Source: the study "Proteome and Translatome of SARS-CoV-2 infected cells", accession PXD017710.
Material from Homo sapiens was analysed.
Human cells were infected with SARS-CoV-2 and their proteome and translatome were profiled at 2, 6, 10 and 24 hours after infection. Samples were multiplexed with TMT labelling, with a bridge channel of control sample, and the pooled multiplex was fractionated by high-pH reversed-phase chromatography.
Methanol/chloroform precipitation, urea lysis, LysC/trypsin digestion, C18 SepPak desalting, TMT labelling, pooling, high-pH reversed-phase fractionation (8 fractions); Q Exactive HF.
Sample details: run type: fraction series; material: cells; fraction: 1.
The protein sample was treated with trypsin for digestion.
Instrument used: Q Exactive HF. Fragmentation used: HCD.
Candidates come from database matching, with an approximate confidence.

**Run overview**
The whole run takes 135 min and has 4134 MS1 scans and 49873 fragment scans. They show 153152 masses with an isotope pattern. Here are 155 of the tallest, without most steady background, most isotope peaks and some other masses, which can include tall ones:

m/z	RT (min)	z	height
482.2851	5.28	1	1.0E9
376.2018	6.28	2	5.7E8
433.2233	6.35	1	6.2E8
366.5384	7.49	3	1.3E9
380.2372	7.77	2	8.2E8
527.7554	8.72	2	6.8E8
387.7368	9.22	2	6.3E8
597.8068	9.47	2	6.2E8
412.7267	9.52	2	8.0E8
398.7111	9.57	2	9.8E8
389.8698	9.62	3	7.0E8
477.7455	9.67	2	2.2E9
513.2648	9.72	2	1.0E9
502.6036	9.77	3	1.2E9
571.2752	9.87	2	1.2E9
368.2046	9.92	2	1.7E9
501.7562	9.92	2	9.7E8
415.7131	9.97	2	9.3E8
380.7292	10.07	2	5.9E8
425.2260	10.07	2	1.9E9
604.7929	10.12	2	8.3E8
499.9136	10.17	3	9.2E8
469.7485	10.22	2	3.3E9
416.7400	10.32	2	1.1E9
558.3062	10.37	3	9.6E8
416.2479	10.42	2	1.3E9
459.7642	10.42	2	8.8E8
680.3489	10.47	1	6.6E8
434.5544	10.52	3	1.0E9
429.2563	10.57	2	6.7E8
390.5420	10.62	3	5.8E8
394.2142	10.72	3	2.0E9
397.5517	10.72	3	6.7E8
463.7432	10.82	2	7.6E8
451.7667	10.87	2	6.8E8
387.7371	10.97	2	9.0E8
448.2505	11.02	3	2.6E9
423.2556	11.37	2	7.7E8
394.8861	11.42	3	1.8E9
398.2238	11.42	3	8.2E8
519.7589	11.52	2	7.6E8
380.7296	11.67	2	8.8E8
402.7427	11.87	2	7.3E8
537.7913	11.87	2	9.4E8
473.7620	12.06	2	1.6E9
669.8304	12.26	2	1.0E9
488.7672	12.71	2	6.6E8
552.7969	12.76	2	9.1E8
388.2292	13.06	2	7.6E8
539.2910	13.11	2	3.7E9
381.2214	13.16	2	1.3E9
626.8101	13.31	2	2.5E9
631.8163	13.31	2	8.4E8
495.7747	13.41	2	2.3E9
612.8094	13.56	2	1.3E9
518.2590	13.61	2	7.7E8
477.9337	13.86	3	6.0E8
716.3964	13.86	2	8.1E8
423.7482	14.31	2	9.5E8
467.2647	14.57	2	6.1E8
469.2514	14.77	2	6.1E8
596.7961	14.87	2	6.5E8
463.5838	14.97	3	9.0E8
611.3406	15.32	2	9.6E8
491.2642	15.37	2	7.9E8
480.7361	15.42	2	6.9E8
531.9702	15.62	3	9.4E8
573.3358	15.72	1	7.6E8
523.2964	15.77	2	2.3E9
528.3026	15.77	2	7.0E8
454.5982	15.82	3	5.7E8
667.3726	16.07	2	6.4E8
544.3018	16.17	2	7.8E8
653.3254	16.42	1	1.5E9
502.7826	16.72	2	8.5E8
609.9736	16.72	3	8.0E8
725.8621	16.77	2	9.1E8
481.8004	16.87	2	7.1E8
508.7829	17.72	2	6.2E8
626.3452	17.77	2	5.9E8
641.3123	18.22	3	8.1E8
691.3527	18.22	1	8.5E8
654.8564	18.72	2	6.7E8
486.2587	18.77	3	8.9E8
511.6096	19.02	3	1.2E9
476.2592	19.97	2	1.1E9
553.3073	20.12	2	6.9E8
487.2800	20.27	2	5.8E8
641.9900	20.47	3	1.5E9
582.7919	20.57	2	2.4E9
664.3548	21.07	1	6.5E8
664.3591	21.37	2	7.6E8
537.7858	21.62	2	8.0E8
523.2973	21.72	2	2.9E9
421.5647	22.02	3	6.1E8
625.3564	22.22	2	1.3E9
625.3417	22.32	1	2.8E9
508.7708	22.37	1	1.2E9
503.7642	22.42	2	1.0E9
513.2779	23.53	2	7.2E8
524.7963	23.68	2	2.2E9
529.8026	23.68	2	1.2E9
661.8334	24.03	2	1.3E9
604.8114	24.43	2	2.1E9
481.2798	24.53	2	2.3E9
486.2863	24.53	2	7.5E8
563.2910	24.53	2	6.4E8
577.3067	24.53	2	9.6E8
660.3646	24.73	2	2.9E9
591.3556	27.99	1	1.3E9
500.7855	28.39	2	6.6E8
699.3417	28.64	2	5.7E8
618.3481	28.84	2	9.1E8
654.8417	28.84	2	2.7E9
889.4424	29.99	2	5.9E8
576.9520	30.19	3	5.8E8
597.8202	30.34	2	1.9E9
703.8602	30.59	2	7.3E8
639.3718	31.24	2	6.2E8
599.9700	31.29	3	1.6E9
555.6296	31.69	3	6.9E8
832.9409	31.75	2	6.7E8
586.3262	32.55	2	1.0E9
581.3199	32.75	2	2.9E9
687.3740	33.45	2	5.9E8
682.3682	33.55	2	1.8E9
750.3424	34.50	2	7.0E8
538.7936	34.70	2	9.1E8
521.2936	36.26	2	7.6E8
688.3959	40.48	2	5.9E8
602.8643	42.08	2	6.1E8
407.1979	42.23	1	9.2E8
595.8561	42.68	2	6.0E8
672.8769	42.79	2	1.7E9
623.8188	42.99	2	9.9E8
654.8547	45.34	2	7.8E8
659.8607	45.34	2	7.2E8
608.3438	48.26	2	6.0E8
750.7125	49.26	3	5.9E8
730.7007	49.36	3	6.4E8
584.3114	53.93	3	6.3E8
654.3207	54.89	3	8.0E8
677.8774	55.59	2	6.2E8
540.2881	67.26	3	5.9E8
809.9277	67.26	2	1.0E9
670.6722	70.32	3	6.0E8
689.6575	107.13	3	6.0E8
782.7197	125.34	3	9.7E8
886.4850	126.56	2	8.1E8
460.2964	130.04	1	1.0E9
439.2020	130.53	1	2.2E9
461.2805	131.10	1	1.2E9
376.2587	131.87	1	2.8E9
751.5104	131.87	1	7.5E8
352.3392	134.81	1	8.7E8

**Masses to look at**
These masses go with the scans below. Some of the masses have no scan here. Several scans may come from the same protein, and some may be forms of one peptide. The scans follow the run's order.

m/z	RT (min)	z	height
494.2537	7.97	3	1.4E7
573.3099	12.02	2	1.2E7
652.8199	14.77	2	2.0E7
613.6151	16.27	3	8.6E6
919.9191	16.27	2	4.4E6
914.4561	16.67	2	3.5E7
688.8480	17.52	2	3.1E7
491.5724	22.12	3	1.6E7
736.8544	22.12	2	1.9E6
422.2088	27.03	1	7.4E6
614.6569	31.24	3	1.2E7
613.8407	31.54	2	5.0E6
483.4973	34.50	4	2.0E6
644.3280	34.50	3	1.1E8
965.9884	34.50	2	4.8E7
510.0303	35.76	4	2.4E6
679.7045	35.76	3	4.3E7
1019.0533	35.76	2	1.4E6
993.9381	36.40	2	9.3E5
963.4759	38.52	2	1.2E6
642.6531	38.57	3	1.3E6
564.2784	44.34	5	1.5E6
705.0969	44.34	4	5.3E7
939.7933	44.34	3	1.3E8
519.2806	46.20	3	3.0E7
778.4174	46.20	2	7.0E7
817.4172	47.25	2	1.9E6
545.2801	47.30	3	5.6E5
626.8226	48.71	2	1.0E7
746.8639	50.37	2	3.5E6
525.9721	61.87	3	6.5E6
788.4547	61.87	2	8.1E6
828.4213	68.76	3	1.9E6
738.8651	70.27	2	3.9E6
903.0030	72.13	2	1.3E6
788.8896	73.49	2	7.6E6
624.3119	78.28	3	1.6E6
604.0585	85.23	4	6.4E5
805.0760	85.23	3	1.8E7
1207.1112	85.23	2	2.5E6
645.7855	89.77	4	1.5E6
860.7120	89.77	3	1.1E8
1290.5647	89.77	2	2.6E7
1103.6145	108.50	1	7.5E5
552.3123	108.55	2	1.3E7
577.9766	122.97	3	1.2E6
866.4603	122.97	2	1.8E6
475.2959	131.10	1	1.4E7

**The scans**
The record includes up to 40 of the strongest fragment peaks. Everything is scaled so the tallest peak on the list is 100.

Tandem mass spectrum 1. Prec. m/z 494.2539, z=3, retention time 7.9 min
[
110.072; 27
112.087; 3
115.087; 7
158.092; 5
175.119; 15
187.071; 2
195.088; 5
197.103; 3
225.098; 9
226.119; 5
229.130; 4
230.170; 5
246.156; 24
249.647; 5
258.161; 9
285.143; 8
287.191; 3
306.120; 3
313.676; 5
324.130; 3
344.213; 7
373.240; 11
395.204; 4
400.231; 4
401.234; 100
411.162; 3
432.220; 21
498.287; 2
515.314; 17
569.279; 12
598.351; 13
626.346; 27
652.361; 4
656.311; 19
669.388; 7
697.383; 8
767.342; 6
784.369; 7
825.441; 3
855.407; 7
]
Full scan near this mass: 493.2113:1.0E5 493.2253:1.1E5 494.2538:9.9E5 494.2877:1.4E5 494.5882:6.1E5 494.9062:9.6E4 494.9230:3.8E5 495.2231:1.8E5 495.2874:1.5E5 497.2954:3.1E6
Candidates:
  [+229.1629]-GGGPQAQSHGEAR 0.99
Protein: 7SK snRNA methylphosphate capping enzyme (MEPCE, Q7L2J0)
Explained peaks: 175.12 y1; 246.16 y2; 432.22 y4; 569.28 y5; 285.14 y5^2; 656.31 y6; 784.37 y7; 855.41 y8; 287.19 b1; 344.21 b2; 401.23 b3; 498.29 b4; 626.35 b5; 697.38 b6; 825.44 b7; 158.09 y1-NH3; 229.13 y2-NH3; 767.34 y7-NH3; 373.24 a3; 598.35 a5; 669.39 a6; 187.07 GE internal; 195.09 HG internal; 197.10 SH-CO internal; 225.10 SH internal; 226.12 PQ internal; 306.12 HGE-H2O internal; 324.13 HGE internal; 411.16 SHGE internal; 110.07 imm H; 112.09 imm R-NH3; 230.17 cleaved tag

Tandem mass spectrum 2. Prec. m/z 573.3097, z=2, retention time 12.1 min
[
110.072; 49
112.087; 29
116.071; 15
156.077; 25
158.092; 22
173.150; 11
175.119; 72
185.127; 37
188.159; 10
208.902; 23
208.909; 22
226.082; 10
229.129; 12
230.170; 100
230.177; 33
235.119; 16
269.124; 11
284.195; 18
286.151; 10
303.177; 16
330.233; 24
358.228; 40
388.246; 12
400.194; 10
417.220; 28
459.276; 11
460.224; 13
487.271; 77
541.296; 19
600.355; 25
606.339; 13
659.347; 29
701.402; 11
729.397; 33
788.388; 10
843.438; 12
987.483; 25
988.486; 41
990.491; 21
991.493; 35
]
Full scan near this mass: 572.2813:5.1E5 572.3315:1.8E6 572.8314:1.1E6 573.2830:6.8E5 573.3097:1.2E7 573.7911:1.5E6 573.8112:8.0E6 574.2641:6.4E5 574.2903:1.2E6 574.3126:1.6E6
Candidates:
  [+229.1629]-QELENQR 0.99
Protein: Switch-associated protein 70 (SWAP70, Q9UH65)
Explained peaks: 175.12 y1; 303.18 y2; 417.22 y3; 659.35 y5; 788.39 y6; 358.23 b1; 487.27 b2; 600.36 b3; 729.40 b4; 843.44 b5; 158.09 y1-NH3; 286.15 y2-NH3; 400.19 y3-NH3; 330.23 a1; 459.28 a2; 701.40 a4; 112.09 imm R-NH3; 230.17 cleaved tag

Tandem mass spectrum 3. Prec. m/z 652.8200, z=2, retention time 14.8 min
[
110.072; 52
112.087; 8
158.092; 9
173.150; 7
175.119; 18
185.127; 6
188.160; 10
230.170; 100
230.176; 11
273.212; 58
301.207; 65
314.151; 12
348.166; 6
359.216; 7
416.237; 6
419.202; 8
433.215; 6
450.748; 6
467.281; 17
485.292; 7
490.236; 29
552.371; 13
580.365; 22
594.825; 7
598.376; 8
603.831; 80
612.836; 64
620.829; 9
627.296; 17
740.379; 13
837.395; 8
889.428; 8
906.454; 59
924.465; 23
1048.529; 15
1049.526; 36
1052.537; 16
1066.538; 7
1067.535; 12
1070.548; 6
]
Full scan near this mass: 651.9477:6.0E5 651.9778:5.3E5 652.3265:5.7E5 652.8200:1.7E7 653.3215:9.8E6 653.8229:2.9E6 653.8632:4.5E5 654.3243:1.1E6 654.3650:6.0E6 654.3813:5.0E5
Candidates: unassigned

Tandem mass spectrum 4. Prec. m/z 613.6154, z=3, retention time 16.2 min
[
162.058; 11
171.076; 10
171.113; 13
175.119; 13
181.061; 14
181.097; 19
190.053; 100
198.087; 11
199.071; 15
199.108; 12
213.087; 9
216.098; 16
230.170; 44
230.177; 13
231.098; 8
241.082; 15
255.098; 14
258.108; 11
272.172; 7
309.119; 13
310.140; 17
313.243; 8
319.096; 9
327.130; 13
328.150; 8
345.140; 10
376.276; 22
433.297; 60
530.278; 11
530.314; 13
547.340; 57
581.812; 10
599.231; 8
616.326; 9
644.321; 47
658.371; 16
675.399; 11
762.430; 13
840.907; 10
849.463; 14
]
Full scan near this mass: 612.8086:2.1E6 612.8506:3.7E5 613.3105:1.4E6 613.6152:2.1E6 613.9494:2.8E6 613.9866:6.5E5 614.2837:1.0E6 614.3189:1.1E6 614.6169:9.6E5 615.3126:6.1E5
Candidates:
  [+42.0106]-M[+15.9949]ESQEPTESSQNGK[+229.1629] 0.99
Protein: ADP-sugar pyrophosphatase (NUDT5, Q9UKK9)
Explained peaks: 376.28 y1; 433.30 y2; 547.34 y3; 675.40 y4; 762.43 y5; 849.46 y6; 190.05 b1; 319.10 b2; 530.31 y3-NH3; 658.37 y4-NH3; 644.32 y10-H2O^2; 255.10 b2-CH4SO; 599.23 b5-CH4SO; 162.06 a1; 171.11 PT-CO internal; 181.10 PT-H2O internal; 198.09 SQ-H2O internal; 199.11 PT internal; 213.09 TE-H2O internal; 216.10 SQ internal; 231.10 TE internal; 258.11 QE internal; 310.14 EPT-H2O internal; 327.13 ESQ-H2O internal; 328.15 EPT internal; 345.14 ESQ internal; 230.17 cleaved tag

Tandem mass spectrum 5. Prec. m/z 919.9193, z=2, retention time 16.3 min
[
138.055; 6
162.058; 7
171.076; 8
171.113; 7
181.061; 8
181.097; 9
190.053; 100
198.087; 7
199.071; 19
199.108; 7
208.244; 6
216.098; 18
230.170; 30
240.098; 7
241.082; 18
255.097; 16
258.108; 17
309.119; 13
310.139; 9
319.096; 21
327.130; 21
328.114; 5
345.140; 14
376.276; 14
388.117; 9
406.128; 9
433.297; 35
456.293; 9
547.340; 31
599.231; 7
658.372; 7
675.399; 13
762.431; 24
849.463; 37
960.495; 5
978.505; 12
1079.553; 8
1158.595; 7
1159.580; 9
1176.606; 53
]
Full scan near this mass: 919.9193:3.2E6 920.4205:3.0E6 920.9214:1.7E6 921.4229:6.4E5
Same neutral mass as scan 4, at another charge and at about the same time. Shared peaks include scan 4's b1, b2, y1, y2, y3, y4, y5 and y6.
Candidates:
  [+42.0106]-M[+15.9949]ESQEPTESSQNGK[+229.1629] 0.99
Protein: ADP-sugar pyrophosphatase (NUDT5, Q9UKK9)
Explained peaks: 376.28 y1; 433.30 y2; 547.34 y3; 675.40 y4; 762.43 y5; 849.46 y6; 978.51 y7; 1079.55 y8; 1176.61 y9; 190.05 b1; 319.10 b2; 406.13 b3; 658.37 y4-NH3; 960.50 y7-H2O; 1158.60 y9-H2O; 1159.58 y9-NH3; 255.10 b2-CH4SO; 388.12 b3-H2O; 599.23 b5-CH4SO; 162.06 a1; 171.11 PT-CO internal; 181.10 PT-H2O internal; 198.09 SQ-H2O internal; 199.11 PT internal; 216.10 SQ internal; 240.10 QE-H2O internal; 258.11 QE internal; 327.13 ESQ-H2O internal; 345.14 ESQ internal; 230.17 cleaved tag

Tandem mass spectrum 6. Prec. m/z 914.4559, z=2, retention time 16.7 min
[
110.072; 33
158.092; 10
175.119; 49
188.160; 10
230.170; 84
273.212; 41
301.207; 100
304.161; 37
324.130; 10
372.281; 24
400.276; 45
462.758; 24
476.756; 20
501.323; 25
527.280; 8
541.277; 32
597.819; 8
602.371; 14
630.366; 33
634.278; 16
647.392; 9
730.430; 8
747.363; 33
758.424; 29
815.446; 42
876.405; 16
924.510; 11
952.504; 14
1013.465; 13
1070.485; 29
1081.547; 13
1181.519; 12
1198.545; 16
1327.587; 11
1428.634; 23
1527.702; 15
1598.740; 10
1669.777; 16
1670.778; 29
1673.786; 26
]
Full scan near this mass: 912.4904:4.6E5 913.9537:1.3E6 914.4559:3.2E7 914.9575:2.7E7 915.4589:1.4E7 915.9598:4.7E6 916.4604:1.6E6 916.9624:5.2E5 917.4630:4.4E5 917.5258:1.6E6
Candidates:
  [+229.1629]-AVTEQGHELSNEER 0.99
Protein: 14-3-3 protein beta/alpha (YWHAB, P31946)
Explained peaks: 175.12 y1; 304.16 y2; 634.28 y5; 747.36 y6; 876.41 y7; 1013.47 y8; 1070.49 y9; 1198.55 y10; 1327.59 y11; 1428.63 y12; 1527.70 y13; 301.21 b1; 400.28 b2; 501.32 b3; 630.37 b4; 758.42 b5; 815.45 b6; 952.50 b7; 476.76 b7^2; 1081.55 b8; 541.28 b8^2; 597.82 b9^2; 158.09 y1-NH3; 1181.52 y10-NH3; 273.21 a1; 372.28 a2; 602.37 a4; 730.43 a5; 924.51 a7; 324.13 GHE internal; 110.07 imm H; 230.17 cleaved tag

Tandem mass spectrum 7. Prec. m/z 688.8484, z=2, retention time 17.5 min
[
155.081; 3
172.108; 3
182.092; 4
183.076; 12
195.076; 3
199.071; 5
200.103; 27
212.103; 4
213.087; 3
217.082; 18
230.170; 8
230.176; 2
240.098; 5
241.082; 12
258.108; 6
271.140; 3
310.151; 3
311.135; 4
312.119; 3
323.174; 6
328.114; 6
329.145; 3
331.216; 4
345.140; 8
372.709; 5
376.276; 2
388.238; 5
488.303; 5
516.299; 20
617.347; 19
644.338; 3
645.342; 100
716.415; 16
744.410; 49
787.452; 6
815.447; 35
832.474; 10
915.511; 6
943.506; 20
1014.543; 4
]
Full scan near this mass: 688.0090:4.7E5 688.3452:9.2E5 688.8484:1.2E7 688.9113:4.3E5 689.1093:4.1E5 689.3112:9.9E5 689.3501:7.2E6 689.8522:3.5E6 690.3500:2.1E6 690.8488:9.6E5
Candidates:
  [+229.1629]-TGQEVAQAQES 0.99
Protein: Protein FAM107B (FAM107B, Q9H098)
Explained peaks: 331.22 b1; 388.24 b2; 516.30 b3; 645.34 b4; 744.41 b5; 815.45 b6; 943.51 b7; 1014.54 b8; 217.08 y2-H2O; 345.14 y3-H2O; 488.30 a3; 617.35 a4; 716.42 a5; 787.45 a6; 915.51 a7; 172.11 AQ-CO internal; 200.10 AQ internal; 240.10 QE-H2O internal; 258.11 QE internal; 271.14 AQA internal; 311.14 AQE-H2O internal; 329.15 AQE internal; 230.17 cleaved tag

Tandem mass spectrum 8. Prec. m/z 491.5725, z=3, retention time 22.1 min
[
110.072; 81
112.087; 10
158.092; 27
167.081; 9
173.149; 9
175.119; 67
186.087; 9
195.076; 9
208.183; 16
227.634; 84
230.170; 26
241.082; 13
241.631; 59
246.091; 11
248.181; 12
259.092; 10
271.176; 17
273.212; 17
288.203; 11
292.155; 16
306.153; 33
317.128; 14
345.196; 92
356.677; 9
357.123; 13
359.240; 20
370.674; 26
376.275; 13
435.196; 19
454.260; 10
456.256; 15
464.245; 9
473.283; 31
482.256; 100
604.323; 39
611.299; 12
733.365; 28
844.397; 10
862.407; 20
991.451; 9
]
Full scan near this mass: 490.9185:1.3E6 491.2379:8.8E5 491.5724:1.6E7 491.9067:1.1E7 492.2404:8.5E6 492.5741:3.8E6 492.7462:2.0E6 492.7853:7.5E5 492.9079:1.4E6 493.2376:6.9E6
Candidates:
  [+229.1629]-N[+0.9840]HEEEMNALR 0.99
Protein: Keratin, type I cytoskeletal 17 (KRT17, Q04695) (or a close relative), a common contaminant
Explained peaks: 175.12 y1; 288.20 y2; 359.24 y3; 473.28 y4; 604.32 y5; 733.37 y6; 862.41 y7; 991.45 y8; 345.20 b1; 482.26 b2; 241.63 b2^2; 611.30 b3; 306.15 b3^2; 370.67 b4^2; 435.20 b5^2; 158.09 y1-NH3; 271.18 y2-NH3; 456.26 y4-NH3; 844.40 y7-H2O; 464.25 b2-H2O; 454.26 a2; 186.09 NA internal; 241.08 EE-H2O internal; 246.09 MN internal; 259.09 EE internal; 317.13 MNA internal; 110.07 imm H; 112.09 imm R-NH3; 230.17 cleaved tag

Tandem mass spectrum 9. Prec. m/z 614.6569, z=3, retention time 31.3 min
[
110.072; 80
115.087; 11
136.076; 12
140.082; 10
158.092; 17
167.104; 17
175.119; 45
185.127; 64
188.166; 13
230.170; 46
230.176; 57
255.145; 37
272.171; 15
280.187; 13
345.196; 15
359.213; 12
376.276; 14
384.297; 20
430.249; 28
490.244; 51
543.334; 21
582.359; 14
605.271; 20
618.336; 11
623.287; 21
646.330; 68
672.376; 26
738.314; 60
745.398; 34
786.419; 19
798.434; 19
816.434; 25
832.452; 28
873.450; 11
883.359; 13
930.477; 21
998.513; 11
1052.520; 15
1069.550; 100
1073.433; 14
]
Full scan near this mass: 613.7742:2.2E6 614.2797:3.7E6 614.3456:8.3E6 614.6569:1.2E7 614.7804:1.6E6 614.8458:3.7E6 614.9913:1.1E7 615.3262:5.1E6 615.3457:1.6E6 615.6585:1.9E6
Candidates:
  [+229.1629]-EALENSHTNTEVLR 0.99
Protein: Charged multivesicular body protein 4c (CHMP4C, Q96CF2)
Explained peaks: 175.12 y1; 832.45 y7; 359.21 b1; 430.25 b2; 543.33 b3; 672.38 b4; 786.42 b5; 873.45 b6; 158.09 y1-NH3; 110.07 imm H; 230.17 cleaved tag
Probably co-isolated: [+229.1629]-DYDDMSPR [z=2] - 272.17 y2; 490.24 y4; 605.27 y5; 623.29 b3; 738.31 b4; 883.36 y7

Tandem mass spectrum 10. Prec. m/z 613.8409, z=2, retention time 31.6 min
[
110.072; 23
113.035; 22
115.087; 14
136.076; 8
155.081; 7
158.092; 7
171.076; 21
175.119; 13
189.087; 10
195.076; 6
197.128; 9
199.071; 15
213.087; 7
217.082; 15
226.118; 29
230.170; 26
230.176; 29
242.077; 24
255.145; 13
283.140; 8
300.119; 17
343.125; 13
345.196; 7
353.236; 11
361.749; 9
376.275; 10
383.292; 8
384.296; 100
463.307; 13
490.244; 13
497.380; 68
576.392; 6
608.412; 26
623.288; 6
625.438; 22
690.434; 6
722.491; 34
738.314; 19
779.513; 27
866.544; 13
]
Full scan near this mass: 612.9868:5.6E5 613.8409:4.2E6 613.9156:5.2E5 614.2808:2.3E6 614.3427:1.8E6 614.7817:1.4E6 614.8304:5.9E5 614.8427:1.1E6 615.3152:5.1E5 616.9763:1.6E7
Candidates: none found

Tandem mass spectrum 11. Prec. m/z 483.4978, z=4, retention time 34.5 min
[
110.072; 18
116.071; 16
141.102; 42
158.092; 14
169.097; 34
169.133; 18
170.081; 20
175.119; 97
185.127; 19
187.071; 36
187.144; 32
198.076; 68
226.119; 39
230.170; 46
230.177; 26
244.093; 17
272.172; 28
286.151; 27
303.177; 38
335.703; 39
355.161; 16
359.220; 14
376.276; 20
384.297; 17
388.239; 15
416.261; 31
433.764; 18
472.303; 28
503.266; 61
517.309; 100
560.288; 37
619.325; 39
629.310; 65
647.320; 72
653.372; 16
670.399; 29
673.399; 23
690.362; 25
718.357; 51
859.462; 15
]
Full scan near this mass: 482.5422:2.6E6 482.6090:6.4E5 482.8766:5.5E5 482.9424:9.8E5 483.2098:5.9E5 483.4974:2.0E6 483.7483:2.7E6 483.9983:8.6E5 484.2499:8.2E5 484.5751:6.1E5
Candidates:
  [+229.1629]-SADGSAPAGEGEGVTLQR 0.99
Protein: Large neutral amino acids transporter small subunit 1 (SLC7A5, Q01650)
Explained peaks: 175.12 y1; 303.18 y2; 416.26 y3; 517.31 y4; 673.40 y6; 859.46 y8; 388.24 b2; 503.27 b3; 560.29 b4; 647.32 b5; 718.36 b6; 158.09 y1-NH3; 286.15 y2-NH3; 629.31 b5-H2O; 619.33 a5; 690.36 a6; 141.10 AP-CO internal; 169.10 AP internal; 187.07 AD internal; 226.12 PAG internal; 244.09 ADG internal; 355.16 PAGE internal; 230.17 cleaved tag

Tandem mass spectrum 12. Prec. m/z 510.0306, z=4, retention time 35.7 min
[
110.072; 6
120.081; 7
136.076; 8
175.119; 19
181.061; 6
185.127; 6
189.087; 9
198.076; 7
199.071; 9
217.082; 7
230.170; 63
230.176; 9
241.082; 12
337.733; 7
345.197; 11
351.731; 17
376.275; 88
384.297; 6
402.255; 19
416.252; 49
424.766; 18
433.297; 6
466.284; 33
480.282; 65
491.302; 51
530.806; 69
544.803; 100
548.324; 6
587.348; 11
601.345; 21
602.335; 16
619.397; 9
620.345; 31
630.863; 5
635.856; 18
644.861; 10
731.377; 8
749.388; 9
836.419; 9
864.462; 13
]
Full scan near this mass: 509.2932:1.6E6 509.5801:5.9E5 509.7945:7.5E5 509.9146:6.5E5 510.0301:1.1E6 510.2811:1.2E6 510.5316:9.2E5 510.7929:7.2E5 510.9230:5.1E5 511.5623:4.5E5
Candidates:
  [+229.1629]-DK[+229.1629]EQELSEEDK[+229.1629] 0.99
Protein: 26S proteasome non-ATPase regulatory subunit 2 (PSMD2, Q13200)
Explained peaks: 376.28 y1; 491.30 y2; 620.35 y3; 749.39 y4; 836.42 y5; 345.20 b1; 351.73 b2^2; 416.25 b3^2; 480.28 b4^2; 544.80 b5^2; 601.35 b6^2; 644.86 b7^2; 602.34 y3-H2O; 731.38 y4-H2O; 635.86 b7-H2O^2; 189.09 SE-CO internal; 199.07 SE-H2O internal; 217.08 SE internal; 230.17 cleaved tag

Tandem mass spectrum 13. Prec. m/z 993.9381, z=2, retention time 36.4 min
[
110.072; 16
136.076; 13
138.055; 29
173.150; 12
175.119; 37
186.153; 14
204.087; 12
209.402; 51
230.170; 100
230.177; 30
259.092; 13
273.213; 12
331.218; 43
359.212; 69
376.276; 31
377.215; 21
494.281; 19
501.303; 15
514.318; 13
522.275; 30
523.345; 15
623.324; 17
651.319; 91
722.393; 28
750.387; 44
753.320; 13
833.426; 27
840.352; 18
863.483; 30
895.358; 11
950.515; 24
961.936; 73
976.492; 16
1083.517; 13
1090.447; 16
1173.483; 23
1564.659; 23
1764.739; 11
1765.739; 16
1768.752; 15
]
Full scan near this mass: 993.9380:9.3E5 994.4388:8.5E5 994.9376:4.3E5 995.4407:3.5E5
Candidates:
  [+229.1629]-EYEVM[+15.9949]YSSSC[+57.0215]ETTR 0.99
Protein: La-related protein 4 (LARP4, Q71RC2)
Explained peaks: 175.12 y1; 377.22 y3; 753.32 y6; 840.35 y7; 1090.45 y9; 359.21 b1; 522.28 b2; 651.32 b3; 750.39 b4; 1173.48 y10-CH4SO; 1564.66 y13-CH4SO; 833.43 b5-CH4SO; 1083.52 b7-CH4SO; 331.22 a1; 494.28 a2; 623.32 a3; 722.39 a4; 961.94 precursor-CH4SO^2; 136.08 imm Y; 230.17 cleaved tag

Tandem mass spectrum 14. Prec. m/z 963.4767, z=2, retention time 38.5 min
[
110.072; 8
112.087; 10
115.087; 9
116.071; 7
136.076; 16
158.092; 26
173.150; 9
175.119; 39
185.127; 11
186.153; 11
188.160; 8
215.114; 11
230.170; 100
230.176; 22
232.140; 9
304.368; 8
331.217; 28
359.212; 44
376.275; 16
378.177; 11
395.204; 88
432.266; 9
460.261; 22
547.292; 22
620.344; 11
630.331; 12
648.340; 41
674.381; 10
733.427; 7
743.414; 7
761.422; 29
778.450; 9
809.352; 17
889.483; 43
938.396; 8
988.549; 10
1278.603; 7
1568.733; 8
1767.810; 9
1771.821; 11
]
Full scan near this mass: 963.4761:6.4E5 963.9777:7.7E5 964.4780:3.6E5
Candidates:
  [+229.1629]-ETSTLQVEQNGDYGR 0.99
Protein: La-related protein 4 (LARP4, Q71RC2)
Explained peaks: 175.12 y1; 232.14 y2; 395.20 y3; 809.35 y7; 938.40 y8; 1278.60 y11; 359.21 b1; 460.26 b2; 547.29 b3; 648.34 b4; 761.42 b5; 889.48 b6; 988.55 b7; 158.09 y1-NH3; 215.11 y2-NH3; 378.18 y3-NH3; 630.33 b4-H2O; 743.41 b5-H2O; 331.22 a1; 432.27 a2; 620.34 a4; 733.43 a5; 112.09 imm R-NH3; 136.08 imm Y; 230.17 cleaved tag

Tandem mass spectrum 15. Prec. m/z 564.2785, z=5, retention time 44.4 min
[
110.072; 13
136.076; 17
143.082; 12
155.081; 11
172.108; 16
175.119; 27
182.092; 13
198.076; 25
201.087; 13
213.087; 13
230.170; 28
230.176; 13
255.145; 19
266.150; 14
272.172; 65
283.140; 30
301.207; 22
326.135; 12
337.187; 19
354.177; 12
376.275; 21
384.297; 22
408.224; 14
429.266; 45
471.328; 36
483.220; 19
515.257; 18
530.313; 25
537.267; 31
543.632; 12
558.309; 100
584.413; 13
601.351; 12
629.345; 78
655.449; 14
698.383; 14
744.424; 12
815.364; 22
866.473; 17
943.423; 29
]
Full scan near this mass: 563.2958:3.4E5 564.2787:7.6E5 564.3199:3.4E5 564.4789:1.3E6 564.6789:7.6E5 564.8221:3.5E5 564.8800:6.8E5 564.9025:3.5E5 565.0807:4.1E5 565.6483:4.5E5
Candidates:
  [+229.1629]-AQEAPGQAEPPAAAEVQGAGNENEPR 0.90
Protein: Na(+)/H(+) exchange regulatory cofactor NHE-RF1 (NHERF1, O14745)
Explained peaks: 175.12 y1; 272.17 y2; 515.26 y4; 815.36 y7; 943.42 y9; 301.21 b1; 429.27 b2; 558.31 b3; 629.35 b4; 255.15 y2-NH3; 530.31 a3; 601.35 a4; 143.08 AA internal; 155.08 PG internal; 201.09 EA internal; 266.15 PPA internal; 283.14 PGQ internal; 337.19 PPAA internal; 354.18 APGQ internal; 408.22 PPAAA internal; 483.22 PGQAE internal; 537.27 PPAAAE internal; 230.17 cleaved tag

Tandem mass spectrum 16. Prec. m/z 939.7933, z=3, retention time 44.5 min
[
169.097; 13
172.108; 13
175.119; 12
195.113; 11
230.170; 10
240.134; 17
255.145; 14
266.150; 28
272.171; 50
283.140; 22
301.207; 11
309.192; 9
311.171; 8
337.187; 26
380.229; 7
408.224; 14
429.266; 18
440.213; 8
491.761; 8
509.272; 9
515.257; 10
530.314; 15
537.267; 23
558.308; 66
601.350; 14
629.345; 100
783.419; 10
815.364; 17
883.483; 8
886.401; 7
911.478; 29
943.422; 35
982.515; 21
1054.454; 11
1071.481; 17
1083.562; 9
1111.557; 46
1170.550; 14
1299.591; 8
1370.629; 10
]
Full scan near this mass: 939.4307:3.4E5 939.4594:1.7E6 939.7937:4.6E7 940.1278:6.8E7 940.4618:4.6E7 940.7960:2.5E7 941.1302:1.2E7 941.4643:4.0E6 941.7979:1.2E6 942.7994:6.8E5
The same neutral mass as scan 15, at another charge and at about the same time. Shared peaks include that scan's b2, b3, b4, y1, y2, y4, y7 and y9.
Candidates:
  [+229.1629]-AQEAPGQAEPPAAAEVQGAGNENEPR 0.99
Protein: Na(+)/H(+) exchange regulatory cofactor NHE-RF1 (NHERF1, O14745)
Explained peaks: 175.12 y1; 272.17 y2; 515.26 y4; 815.36 y7; 886.40 y8; 943.42 y9; 1071.48 y10; 1170.55 y11; 1299.59 y12; 1370.63 y13; 301.21 b1; 429.27 b2; 558.31 b3; 629.35 b4; 783.42 b6; 911.48 b7; 982.52 b8; 1111.56 b9; 255.15 y2-NH3; 1054.45 y10-NH3; 530.31 a3; 601.35 a4; 883.48 a7; 1083.56 a9; 169.10 AP internal; 195.11 PP internal; 240.13 PAA internal; 266.15 PPA internal; 283.14 PGQ internal; 311.17 PAAA internal; 337.19 PPAA internal; 408.22 PPAAA internal; 440.21 PAAAE internal; 537.27 PPAAAE internal; 230.17 cleaved tag

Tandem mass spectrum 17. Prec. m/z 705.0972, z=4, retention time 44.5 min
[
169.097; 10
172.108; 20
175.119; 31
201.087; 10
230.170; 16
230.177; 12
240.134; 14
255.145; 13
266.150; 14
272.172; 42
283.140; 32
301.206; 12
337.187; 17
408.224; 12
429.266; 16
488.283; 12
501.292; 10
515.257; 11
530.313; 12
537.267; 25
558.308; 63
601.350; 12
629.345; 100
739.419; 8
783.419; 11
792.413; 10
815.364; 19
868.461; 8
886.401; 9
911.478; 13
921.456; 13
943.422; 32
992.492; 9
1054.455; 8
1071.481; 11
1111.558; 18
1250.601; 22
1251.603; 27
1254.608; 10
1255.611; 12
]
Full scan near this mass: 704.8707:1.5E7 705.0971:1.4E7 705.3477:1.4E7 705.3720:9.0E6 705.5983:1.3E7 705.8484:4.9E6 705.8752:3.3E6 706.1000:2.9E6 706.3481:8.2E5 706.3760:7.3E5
The same neutral mass as scan 16, at another charge and at about the same time. The peaks in common include scan 16's b9, y1, y2, y4, y7, y8, y9 and y10.
Candidates:
  [+229.1629]-AQEAPGQAEPPAAAEVQGAGNENEPR 0.99
Protein: Na(+)/H(+) exchange regulatory cofactor NHE-RF1 (NHERF1, O14745)
Explained peaks: 175.12 y1; 272.17 y2; 515.26 y4; 815.36 y7; 886.40 y8; 943.42 y9; 1071.48 y10; 301.21 b1; 429.27 b2; 558.31 b3; 629.35 b4; 783.42 b6; 911.48 b7; 1111.56 b9; 255.15 y2-NH3; 1054.46 y10-NH3; 530.31 a3; 601.35 a4; 169.10 AP internal; 201.09 EA internal; 240.13 PAA internal; 266.15 PPA internal; 283.14 PGQ internal; 337.19 PPAA internal; 408.22 PPAAA internal; 537.27 PPAAAE internal; 230.17 cleaved tag

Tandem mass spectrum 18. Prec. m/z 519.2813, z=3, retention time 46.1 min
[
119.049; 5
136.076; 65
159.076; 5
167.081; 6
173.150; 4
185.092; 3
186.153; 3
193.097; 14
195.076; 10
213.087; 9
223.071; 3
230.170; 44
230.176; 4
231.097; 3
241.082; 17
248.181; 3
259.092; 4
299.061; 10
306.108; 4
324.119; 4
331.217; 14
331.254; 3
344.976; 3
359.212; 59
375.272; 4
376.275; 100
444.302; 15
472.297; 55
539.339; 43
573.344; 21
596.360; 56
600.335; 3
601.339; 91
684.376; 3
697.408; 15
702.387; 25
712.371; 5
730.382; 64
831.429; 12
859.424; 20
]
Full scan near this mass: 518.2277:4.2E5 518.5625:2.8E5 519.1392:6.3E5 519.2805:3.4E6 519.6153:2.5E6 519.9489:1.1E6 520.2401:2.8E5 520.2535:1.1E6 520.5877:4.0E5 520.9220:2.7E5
Candidates:
  [+229.1629]-ELEEETGYK[+229.1629] 0.99
Protein: ADP-sugar pyrophosphatase (NUDT5, Q9UKK9)
Explained peaks: 376.28 y1; 539.34 y2; 596.36 y3; 697.41 y4; 359.21 b1; 472.30 b2; 601.34 b3; 730.38 b4; 859.42 b5; 712.37 b4-H2O; 331.22 a1; 444.30 a2; 573.34 a3; 702.39 a4; 831.43 a5; 159.08 TG internal; 213.09 ET-H2O internal; 231.10 ET internal; 241.08 EE-H2O internal; 259.09 EE internal; 136.08 imm Y; 230.17 cleaved tag

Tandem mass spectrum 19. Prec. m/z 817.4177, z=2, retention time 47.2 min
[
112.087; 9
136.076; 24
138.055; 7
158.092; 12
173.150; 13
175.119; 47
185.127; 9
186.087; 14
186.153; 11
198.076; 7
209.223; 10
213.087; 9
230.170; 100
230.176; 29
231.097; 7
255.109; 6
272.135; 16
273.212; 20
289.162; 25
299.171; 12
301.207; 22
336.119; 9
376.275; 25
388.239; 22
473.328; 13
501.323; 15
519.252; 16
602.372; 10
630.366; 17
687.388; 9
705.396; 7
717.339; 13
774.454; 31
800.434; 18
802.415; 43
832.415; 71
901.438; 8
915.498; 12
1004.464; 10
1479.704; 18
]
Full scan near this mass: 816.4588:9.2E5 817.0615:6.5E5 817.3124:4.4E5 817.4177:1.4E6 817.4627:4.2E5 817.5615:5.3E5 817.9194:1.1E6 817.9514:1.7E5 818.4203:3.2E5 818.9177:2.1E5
Candidates:
  [+229.1629]-ASLEGN[+0.9840]LAETENR 0.99
Protein: Keratin, type I cytoskeletal 17 (KRT17, Q04695) (or a close relative), a common contaminant
Explained peaks: 175.12 y1; 289.16 y2; 519.25 y4; 832.42 y7; 1004.46 y9; 301.21 b1; 388.24 b2; 501.32 b3; 630.37 b4; 687.39 b5; 802.42 b6; 915.50 b7; 158.09 y1-NH3; 272.14 y2-NH3; 273.21 a1; 473.33 a3; 602.37 a4; 185.13 LA internal; 213.09 ET-H2O internal; 231.10 ET internal; 112.09 imm R-NH3; 230.17 cleaved tag

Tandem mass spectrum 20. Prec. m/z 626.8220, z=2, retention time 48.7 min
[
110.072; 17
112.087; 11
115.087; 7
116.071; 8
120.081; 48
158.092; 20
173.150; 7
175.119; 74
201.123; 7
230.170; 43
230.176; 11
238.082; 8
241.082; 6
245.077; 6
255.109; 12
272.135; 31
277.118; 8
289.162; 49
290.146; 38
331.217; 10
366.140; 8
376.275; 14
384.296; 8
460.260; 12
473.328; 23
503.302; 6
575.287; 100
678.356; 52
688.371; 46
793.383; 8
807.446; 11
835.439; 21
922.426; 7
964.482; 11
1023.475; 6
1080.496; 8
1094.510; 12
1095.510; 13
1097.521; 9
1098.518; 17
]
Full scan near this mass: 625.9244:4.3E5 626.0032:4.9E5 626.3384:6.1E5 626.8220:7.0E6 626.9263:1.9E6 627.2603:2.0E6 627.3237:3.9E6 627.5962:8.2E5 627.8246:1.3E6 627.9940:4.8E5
Candidates:
  [+229.1629]-TEDLFENR 0.99
Protein: La-related protein 4B (LARP4B, Q92615)
Explained peaks: 175.12 y1; 289.16 y2; 678.36 y5; 793.38 y6; 922.43 y7; 331.22 b1; 460.26 b2; 575.29 b3; 688.37 b4; 835.44 b5; 964.48 b6; 158.09 y1-NH3; 272.14 y2-NH3; 807.45 a5; 245.08 ED internal; 277.12 FE internal; 112.09 imm R-NH3; 120.08 imm F; 230.17 cleaved tag

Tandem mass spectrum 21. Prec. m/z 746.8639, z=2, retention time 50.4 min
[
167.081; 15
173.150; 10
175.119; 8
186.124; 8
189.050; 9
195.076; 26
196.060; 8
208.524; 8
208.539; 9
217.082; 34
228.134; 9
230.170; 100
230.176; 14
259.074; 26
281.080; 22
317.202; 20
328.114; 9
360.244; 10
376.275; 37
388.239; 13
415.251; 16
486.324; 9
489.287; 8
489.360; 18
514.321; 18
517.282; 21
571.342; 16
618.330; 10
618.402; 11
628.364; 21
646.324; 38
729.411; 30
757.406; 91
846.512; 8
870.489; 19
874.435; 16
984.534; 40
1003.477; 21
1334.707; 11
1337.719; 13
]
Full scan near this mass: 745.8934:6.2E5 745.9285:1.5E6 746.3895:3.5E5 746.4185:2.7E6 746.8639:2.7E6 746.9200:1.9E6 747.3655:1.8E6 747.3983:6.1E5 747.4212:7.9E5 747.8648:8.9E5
Candidates:
  [+229.1629]-GQVGGEINVEM[+15.9949]D 0.99
Protein: Keratin, type I cytoskeletal 17 (KRT17, Q04695) (or a close relative), a common contaminant
Explained peaks: 281.08 y2; 415.25 b2; 514.32 b3; 571.34 b4; 628.36 b5; 757.41 b6; 870.49 b7; 984.53 b8; 217.08 y2-CH4SO; 486.32 a3; 729.41 a6; 230.17 cleaved tag

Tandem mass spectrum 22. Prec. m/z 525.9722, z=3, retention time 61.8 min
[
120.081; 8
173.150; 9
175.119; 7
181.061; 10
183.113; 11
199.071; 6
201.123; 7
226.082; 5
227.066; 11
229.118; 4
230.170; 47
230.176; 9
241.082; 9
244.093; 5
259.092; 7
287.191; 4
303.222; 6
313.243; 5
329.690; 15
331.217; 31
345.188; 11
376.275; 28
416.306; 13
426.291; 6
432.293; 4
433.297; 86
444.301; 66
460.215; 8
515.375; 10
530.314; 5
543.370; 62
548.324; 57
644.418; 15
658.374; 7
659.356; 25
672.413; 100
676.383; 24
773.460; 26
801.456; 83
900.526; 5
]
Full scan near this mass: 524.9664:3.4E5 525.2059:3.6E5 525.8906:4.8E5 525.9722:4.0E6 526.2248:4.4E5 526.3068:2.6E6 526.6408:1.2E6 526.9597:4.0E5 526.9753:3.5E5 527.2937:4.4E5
Candidates:
  [+229.1629]-TIVEEVQDGK[+229.1629] 0.99
Protein: Keratin, type I cytoskeletal 17 (KRT17, Q04695) (or a close relative), a common contaminant
Explained peaks: 376.28 y1; 433.30 y2; 548.32 y3; 676.38 y4; 331.22 b1; 444.30 b2; 543.37 b3; 672.41 b4; 801.46 b5; 900.53 b6; 530.31 y3-H2O; 658.37 y4-H2O; 659.36 y4-NH3; 329.69 y4-H2O^2; 426.29 b2-H2O; 303.22 a1; 416.31 a2; 515.38 a3; 644.42 a4; 773.46 a5; 201.12 VE-CO internal; 229.12 VE internal; 241.08 EE-H2O internal; 244.09 QD internal; 259.09 EE internal; 230.17 cleaved tag

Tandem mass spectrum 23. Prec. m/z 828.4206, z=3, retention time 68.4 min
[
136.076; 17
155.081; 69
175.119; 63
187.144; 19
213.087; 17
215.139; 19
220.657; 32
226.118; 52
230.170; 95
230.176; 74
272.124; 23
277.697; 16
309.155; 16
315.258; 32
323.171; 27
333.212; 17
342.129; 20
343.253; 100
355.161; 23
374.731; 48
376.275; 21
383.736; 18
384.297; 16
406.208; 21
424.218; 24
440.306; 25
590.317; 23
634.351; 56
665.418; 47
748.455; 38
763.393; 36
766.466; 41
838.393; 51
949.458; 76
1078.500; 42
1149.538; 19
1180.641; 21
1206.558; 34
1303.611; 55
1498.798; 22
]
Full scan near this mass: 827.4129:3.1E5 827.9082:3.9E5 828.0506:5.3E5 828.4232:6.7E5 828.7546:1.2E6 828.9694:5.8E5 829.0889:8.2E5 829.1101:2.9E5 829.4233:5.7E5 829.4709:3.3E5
Candidates:
  [+229.1629]-LPPQTLEGDPGAEGEEGTTTVR 0.99
Protein: 7SK snRNA methylphosphate capping enzyme (MEPCE, Q7L2J0)
Explained peaks: 175.12 y1; 634.35 y6; 763.39 y7; 949.46 y9; 1078.50 y10; 1149.54 y11; 1206.56 y12; 1303.61 y13; 343.25 b1; 440.31 b2; 665.42 b4; 766.47 b5; 1180.64 b9; 748.46 b5-H2O; 315.26 a1; 155.08 PG internal; 187.14 TL-CO internal; 213.09 DP internal; 215.14 TL internal; 226.12 PQ internal; 323.17 PPQ internal; 355.16 PGAE internal; 424.22 PPQT internal; 230.17 cleaved tag

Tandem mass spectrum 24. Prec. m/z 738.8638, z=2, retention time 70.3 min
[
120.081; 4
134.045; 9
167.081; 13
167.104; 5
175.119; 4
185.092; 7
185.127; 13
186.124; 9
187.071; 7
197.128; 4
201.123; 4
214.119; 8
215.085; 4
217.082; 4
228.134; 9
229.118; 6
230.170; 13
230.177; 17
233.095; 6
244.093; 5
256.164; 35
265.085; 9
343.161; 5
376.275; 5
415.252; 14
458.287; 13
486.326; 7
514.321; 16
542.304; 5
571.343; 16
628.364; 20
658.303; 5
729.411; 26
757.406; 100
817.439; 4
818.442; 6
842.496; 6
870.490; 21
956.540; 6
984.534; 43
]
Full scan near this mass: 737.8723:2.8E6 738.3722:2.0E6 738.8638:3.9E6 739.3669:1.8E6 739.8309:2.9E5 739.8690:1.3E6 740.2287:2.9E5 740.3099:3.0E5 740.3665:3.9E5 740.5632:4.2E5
Relative to scan 21, this peptide measures about 16.00 Da lighter. Recurring here: scan 21's b2, b3, b4, b5, b6, b7 and b8. Shifted by that mass: scan 21's y2 to 265.09.
Candidates:
  [+229.1629]-GQVGGEINVEMD 0.99
Protein: Keratin, type I cytoskeletal 17 (KRT17, Q04695) (or a close relative), a common contaminant
Explained peaks: 134.05 y1; 265.09 y2; 415.25 b2; 514.32 b3; 571.34 b4; 628.36 b5; 757.41 b6; 870.49 b7; 984.53 b8; 486.33 a3; 729.41 a6; 842.50 a7; 956.54 a8; 186.12 NV-CO internal; 187.07 GE internal; 201.12 VE-CO internal; 214.12 NV internal; 228.13 QV internal; 229.12 VE internal; 244.09 GGE internal; 343.16 NVE internal; 230.17 cleaved tag

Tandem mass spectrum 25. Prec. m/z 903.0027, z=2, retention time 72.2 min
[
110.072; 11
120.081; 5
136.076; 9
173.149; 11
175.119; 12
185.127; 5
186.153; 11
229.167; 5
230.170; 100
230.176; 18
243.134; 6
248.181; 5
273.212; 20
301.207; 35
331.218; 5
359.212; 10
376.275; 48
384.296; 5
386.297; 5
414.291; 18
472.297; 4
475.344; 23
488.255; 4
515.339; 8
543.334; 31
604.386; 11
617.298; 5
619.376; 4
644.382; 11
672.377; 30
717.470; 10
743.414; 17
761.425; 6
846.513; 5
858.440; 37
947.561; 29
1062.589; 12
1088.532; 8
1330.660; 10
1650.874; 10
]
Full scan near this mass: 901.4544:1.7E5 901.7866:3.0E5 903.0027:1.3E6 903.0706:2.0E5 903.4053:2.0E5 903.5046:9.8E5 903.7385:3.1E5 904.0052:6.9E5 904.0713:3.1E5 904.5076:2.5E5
Candidates:
  [+229.1629]-ALEEAN[+0.9840]TELEVK[+229.1629] 0.99
Protein: Keratin, type I cytoskeletal 17 (KRT17, Q04695) (or a close relative), a common contaminant
Explained peaks: 376.28 y1; 475.34 y2; 604.39 y3; 717.47 y4; 846.51 y5; 947.56 y6; 1062.59 y7; 301.21 b1; 414.29 b2; 543.33 b3; 672.38 b4; 743.41 b5; 858.44 b6; 1088.53 b8; 1330.66 b10; 273.21 a1; 386.30 a2; 515.34 a3; 644.38 a4; 243.13 LE internal; 230.17 cleaved tag

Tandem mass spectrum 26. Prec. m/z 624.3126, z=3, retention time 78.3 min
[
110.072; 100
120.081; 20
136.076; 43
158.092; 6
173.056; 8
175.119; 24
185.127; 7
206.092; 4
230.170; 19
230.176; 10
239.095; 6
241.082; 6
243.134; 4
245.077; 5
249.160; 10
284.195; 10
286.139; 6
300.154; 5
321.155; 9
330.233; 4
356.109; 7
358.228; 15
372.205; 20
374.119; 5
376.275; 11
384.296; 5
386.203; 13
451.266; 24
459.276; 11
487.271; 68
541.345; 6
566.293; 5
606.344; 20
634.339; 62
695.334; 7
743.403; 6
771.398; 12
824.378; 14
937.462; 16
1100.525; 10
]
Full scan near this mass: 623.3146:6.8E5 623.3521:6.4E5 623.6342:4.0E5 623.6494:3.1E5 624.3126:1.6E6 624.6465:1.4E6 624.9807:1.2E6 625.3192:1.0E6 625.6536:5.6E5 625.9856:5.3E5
Candidates:
  [+229.1629]-QEFHYIEEDLYR 0.99
Protein: Golgin subfamily A member 5 (GOLGA5, Q8TBA6)
Explained peaks: 175.12 y1; 451.27 y3; 566.29 y4; 695.33 y5; 824.38 y6; 937.46 y7; 1100.53 y8; 358.23 b1; 487.27 b2; 634.34 b3; 771.40 b4; 386.20 b4^2; 158.09 y1-NH3; 321.16 y2-NH3; 330.23 a1; 459.28 a2; 606.34 a3; 743.40 a4; 243.13 IE internal; 245.08 ED internal; 356.11 EED-H2O internal; 374.12 EED internal; 110.07 imm H; 120.08 imm F; 136.08 imm Y; 230.17 cleaved tag

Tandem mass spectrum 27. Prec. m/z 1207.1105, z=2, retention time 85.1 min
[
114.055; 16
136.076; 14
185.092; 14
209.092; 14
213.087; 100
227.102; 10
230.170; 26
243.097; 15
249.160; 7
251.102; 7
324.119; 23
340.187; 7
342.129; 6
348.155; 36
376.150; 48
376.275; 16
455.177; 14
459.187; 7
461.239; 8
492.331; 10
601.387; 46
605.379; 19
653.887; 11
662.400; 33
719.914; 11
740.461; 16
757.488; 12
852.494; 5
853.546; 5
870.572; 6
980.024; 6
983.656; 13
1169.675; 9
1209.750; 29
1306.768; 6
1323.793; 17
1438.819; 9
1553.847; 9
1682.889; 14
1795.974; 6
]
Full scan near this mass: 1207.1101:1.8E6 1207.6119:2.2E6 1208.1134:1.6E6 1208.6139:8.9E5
Candidates:
  [+42.0106]-AEPDYIEDDNPELIRPQK[+229.1629] 0.99
Protein: Protein FAM107B (FAM107B, Q9H098)
Explained peaks: 376.28 y1; 601.39 y3; 757.49 y4; 870.57 y5; 983.66 y6; 1209.75 y8; 1323.79 y9; 662.40 y9^2; 1438.82 y10; 719.91 y10^2; 1553.85 y11; 1682.89 y12; 1795.97 y13; 980.02 y14^2; 114.06 b1; 243.10 b2; 455.18 b4; 740.46 y4-NH3; 853.55 y5-NH3; 1306.77 y9-NH3; 653.89 y9-NH3^2; 185.09 PD-CO internal; 209.09 EP-H2O internal; 213.09 PD internal; 227.10 EP internal; 324.12 EPD-H2O internal; 340.19 PEL internal; 342.13 EPD internal; 376.15 PDY internal; 136.08 imm Y; 230.17 cleaved tag

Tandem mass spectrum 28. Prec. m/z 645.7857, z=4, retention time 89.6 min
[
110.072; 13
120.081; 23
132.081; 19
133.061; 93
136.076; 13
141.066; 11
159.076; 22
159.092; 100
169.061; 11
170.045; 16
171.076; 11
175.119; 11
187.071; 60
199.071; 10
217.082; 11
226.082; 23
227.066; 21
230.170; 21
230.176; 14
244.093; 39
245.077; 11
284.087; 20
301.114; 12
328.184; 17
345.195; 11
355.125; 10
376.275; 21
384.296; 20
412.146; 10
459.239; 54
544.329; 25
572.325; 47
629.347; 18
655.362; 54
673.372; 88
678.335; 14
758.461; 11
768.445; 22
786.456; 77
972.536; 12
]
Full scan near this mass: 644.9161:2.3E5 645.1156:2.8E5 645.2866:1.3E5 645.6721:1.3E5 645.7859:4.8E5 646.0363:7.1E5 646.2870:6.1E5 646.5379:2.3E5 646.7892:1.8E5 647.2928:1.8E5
Candidates:
  [+229.1629]-DNLTLWTSENQGDEGDAGEGEN 0.90
Protein: 14-3-3 protein beta/alpha (YWHAB, P31946)
Explained peaks: 133.06 y1; 345.20 b1; 459.24 b2; 572.33 b3; 673.37 b4; 786.46 b5; 972.54 b6; 244.09 y2-H2O; 245.08 y2-NH3; 301.11 y3-H2O; 655.36 b4-H2O; 768.45 b5-H2O; 544.33 a3; 758.46 a5; 159.08 EG-CO internal; 169.06 EG-H2O internal; 187.07 EG internal; 199.07 SE-H2O internal; 217.08 SE internal; 159.09 imm W; 230.17 cleaved tag

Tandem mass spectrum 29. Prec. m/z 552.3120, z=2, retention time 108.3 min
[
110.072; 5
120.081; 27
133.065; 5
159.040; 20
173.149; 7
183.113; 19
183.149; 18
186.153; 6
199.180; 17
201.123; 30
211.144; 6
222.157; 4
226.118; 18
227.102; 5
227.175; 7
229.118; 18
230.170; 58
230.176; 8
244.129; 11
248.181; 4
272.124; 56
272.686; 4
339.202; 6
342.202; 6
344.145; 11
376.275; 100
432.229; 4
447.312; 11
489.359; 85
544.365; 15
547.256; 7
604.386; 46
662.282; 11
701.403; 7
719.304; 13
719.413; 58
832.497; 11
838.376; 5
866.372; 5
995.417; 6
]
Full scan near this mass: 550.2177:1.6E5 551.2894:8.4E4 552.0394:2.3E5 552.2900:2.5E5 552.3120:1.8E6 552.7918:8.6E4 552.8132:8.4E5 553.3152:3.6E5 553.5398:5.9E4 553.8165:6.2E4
Candidates:
  [+42.0106]-AGTLDLDK[+229.1629] 0.90
  [+42.0106]-AGTLDDLK[+229.1629] 0.05
Protein: RAS guanyl-releasing protein 2 (RASGRP2, Q7LDG7)
Explained peaks, taking the likeliest candidate: 376.28 y1; 604.39 y3; 719.41 y4; 832.50 y5; 272.12 b3; 701.40 y4-H2O; 244.13 a3; 342.20 LDL internal; 344.15 DLD internal; 230.17 cleaved tag

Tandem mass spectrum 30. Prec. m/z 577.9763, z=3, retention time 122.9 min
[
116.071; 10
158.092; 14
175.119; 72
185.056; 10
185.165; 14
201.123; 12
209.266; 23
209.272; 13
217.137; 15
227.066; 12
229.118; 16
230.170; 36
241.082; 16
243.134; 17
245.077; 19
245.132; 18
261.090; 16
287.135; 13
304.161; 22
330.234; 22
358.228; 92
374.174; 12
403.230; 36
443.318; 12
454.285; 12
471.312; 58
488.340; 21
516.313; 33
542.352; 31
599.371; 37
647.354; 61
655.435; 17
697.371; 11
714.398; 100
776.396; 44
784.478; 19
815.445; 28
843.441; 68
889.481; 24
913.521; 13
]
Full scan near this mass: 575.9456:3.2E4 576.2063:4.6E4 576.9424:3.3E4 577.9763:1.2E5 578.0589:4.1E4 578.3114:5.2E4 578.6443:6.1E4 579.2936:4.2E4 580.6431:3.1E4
Candidates:
  [+229.1629]-QLQDELEMLVER 0.99
Protein: 26S proteasome non-ATPase regulatory subunit 2 (PSMD2, Q13200)
Explained peaks: 175.12 y1; 304.16 y2; 403.23 y3; 516.31 y4; 647.35 y5; 776.40 y6; 889.48 y7; 358.23 b1; 471.31 b2; 599.37 b3; 714.40 b4; 843.44 b5; 158.09 y1-NH3; 287.14 y2-NH3; 454.29 b2-NH3; 697.37 b4-NH3; 330.23 a1; 443.32 a2; 815.45 a5; 201.12 VE-CO internal; 217.14 ML-CO internal; 227.07 DE-H2O internal; 229.12 VE internal; 243.13 EL internal; 245.08 DE internal; 245.13 ML internal; 261.09 EM internal; 374.17 LEM internal; 230.17 cleaved tag

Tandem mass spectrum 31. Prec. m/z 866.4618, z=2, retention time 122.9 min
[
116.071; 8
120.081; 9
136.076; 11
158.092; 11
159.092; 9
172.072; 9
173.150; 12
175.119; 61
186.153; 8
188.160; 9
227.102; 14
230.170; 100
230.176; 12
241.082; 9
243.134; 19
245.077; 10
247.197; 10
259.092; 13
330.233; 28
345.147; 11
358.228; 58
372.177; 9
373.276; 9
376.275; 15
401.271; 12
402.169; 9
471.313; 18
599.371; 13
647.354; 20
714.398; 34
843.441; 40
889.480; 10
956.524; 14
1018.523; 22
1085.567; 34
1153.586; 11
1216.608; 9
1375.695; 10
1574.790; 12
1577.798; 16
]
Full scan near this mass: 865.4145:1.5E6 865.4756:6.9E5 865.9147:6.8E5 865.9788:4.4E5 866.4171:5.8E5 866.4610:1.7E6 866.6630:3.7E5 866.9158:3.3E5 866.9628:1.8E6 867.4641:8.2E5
The same neutral mass as scan 30, in a different charge state and at about the same time. Recurring here: scan 30's b1, b2, b3, b4, b5, y1, y5 and y7.
Candidates:
  [+229.1629]-QLQDELEMLVER 0.99
Protein: 26S proteasome non-ATPase regulatory subunit 2 (PSMD2, Q13200)
Explained peaks: 175.12 y1; 647.35 y5; 889.48 y7; 1018.52 y8; 358.23 b1; 471.31 b2; 599.37 b3; 714.40 b4; 843.44 b5; 956.52 b6; 1085.57 b7; 1216.61 b8; 158.09 y1-NH3; 330.23 a1; 243.13 EL internal; 245.08 DE internal; 372.18 ELE internal; 230.17 cleaved tag

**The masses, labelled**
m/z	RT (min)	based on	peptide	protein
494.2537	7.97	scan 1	[+229.1629]-GGGPQAQSHGEAR	MEPCE
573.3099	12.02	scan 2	[+229.1629]-QELENQR	SWAP70
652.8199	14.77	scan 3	unknown	-
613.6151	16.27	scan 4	[+42.0106]-M[+15.9949]ESQEPTESSQNGK[+229.1629]	NUDT5
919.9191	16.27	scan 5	[+42.0106]-M[+15.9949]ESQEPTESSQNGK[+229.1629]	NUDT5
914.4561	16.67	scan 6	[+229.1629]-AVTEQGHELSNEER	YWHAB
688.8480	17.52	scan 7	[+229.1629]-TGQEVAQAQES	FAM107B
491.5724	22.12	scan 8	[+229.1629]-N[+0.9840]HEEEMNALR	KRT17 (or a close relative), a contaminant
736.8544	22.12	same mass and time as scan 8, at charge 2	[+229.1629]-N[+0.9840]HEEEMNALR	KRT17 (or a close relative), a contaminant
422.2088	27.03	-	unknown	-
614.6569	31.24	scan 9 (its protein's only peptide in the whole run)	[+229.1629]-EALENSHTNTEVLR	CHMP4C (rests on one peptide)
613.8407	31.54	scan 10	unknown	-
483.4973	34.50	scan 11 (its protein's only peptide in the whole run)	[+229.1629]-SADGSAPAGEGEGVTLQR	SLC7A5 (rests on one peptide)
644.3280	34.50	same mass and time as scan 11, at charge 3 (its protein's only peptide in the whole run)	[+229.1629]-SADGSAPAGEGEGVTLQR	SLC7A5 (rests on one peptide)
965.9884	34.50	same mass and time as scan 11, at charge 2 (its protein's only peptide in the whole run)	[+229.1629]-SADGSAPAGEGEGVTLQR	SLC7A5 (rests on one peptide)
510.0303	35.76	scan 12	[+229.1629]-DK[+229.1629]EQELSEEDK[+229.1629]	PSMD2
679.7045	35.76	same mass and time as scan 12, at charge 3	[+229.1629]-DK[+229.1629]EQELSEEDK[+229.1629]	PSMD2
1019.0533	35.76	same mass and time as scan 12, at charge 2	[+229.1629]-DK[+229.1629]EQELSEEDK[+229.1629]	PSMD2
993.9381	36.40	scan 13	[+229.1629]-EYEVM[+15.9949]YSSSC[+57.0215]ETTR	LARP4
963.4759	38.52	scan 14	[+229.1629]-ETSTLQVEQNGDYGR	LARP4
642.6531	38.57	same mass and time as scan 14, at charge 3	[+229.1629]-ETSTLQVEQNGDYGR	LARP4
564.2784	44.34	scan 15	[+229.1629]-AQEAPGQAEPPAAAEVQGAGNENEPR	NHERF1
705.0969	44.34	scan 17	[+229.1629]-AQEAPGQAEPPAAAEVQGAGNENEPR	NHERF1
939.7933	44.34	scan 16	[+229.1629]-AQEAPGQAEPPAAAEVQGAGNENEPR	NHERF1
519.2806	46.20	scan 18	[+229.1629]-ELEEETGYK[+229.1629]	NUDT5
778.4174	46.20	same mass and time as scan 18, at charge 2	[+229.1629]-ELEEETGYK[+229.1629]	NUDT5
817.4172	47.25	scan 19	[+229.1629]-ASLEGN[+0.9840]LAETENR	KRT17 (or a close relative), a contaminant
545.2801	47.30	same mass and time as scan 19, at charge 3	[+229.1629]-ASLEGN[+0.9840]LAETENR	KRT17 (or a close relative), a contaminant
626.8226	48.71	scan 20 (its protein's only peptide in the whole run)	[+229.1629]-TEDLFENR	LARP4B (rests on one peptide)
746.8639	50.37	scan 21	[+229.1629]-GQVGGEINVEM[+15.9949]D	KRT17 (or a close relative), a contaminant
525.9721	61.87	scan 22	[+229.1629]-TIVEEVQDGK[+229.1629]	KRT17 (or a close relative), a contaminant
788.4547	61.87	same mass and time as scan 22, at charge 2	[+229.1629]-TIVEEVQDGK[+229.1629]	KRT17 (or a close relative), a contaminant
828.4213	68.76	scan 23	[+229.1629]-LPPQTLEGDPGAEGEEGTTTVR	MEPCE
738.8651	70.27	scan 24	[+229.1629]-GQVGGEINVEMD	KRT17 (or a close relative), a contaminant
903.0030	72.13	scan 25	[+229.1629]-ALEEAN[+0.9840]TELEVK[+229.1629]	KRT17 (or a close relative), a contaminant
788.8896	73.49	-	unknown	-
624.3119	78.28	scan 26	[+229.1629]-QEFHYIEEDLYR	GOLGA5
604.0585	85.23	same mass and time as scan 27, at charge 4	[+42.0106]-AEPDYIEDDNPELIRPQK[+229.1629]	FAM107B
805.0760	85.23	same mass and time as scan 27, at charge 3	[+42.0106]-AEPDYIEDDNPELIRPQK[+229.1629]	FAM107B
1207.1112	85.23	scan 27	[+42.0106]-AEPDYIEDDNPELIRPQK[+229.1629]	FAM107B
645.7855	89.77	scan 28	[+229.1629]-DNLTLWTSENQGDEGDAGEGEN	YWHAB
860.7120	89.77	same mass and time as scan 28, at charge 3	[+229.1629]-DNLTLWTSENQGDEGDAGEGEN	YWHAB
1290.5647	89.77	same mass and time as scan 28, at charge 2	[+229.1629]-DNLTLWTSENQGDEGDAGEGEN	YWHAB
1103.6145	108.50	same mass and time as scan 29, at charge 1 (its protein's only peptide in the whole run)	[+42.0106]-AGTLDLDK[+229.1629]	RASGRP2 (rests on one peptide)
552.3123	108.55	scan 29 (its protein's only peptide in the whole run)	[+42.0106]-AGTLDLDK[+229.1629]	RASGRP2 (rests on one peptide)
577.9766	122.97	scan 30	[+229.1629]-QLQDELEMLVER	PSMD2
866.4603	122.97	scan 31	[+229.1629]-QLQDELEMLVER	PSMD2
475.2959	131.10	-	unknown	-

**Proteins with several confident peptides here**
- Scans 1 and 23: 2 peptides of 7SK snRNA methylphosphate capping enzyme (MEPCE, Q7L2J0). These scans cover residues 87-99 and 497-518 of its 689 residues.
- Scans 4, 5 and 18: 2 peptides of ADP-sugar pyrophosphatase (NUDT5, Q9UKK9). These scans cover residues 1-14 and 112-120 of its 219 residues.
- Scans 6 and 28: 2 peptides of 14-3-3 protein beta/alpha (YWHAB, P31946). These scans cover residues 30-43 and 225-246 of its 246 residues.
- Scans 7 and 27: 2 peptides of Protein FAM107B (FAM107B, Q9H098). These scans cover residues 2-19 and 121-131 of its 131 residues.
- Scans 8, 19, 21, 22, 24 and 25: 5 peptides of Keratin, type I cytoskeletal 17 (KRT17, Q04695), a common contaminant. These scans cover residues 104-115, 221-242, 322-334 and 410-419 of its 432 residues. 1 of the peptides could also come from a close relative.
- Scans 12, 30 and 31: 2 peptides of 26S proteasome non-ATPase regulatory subunit 2 (PSMD2, Q13200). These scans cover residues 40-62 of its 908 residues.
- Scans 13 and 14: 2 peptides of La-related protein 4 (LARP4, Q71RC2). These scans cover residues 67-80 and 429-443 of its 724 residues.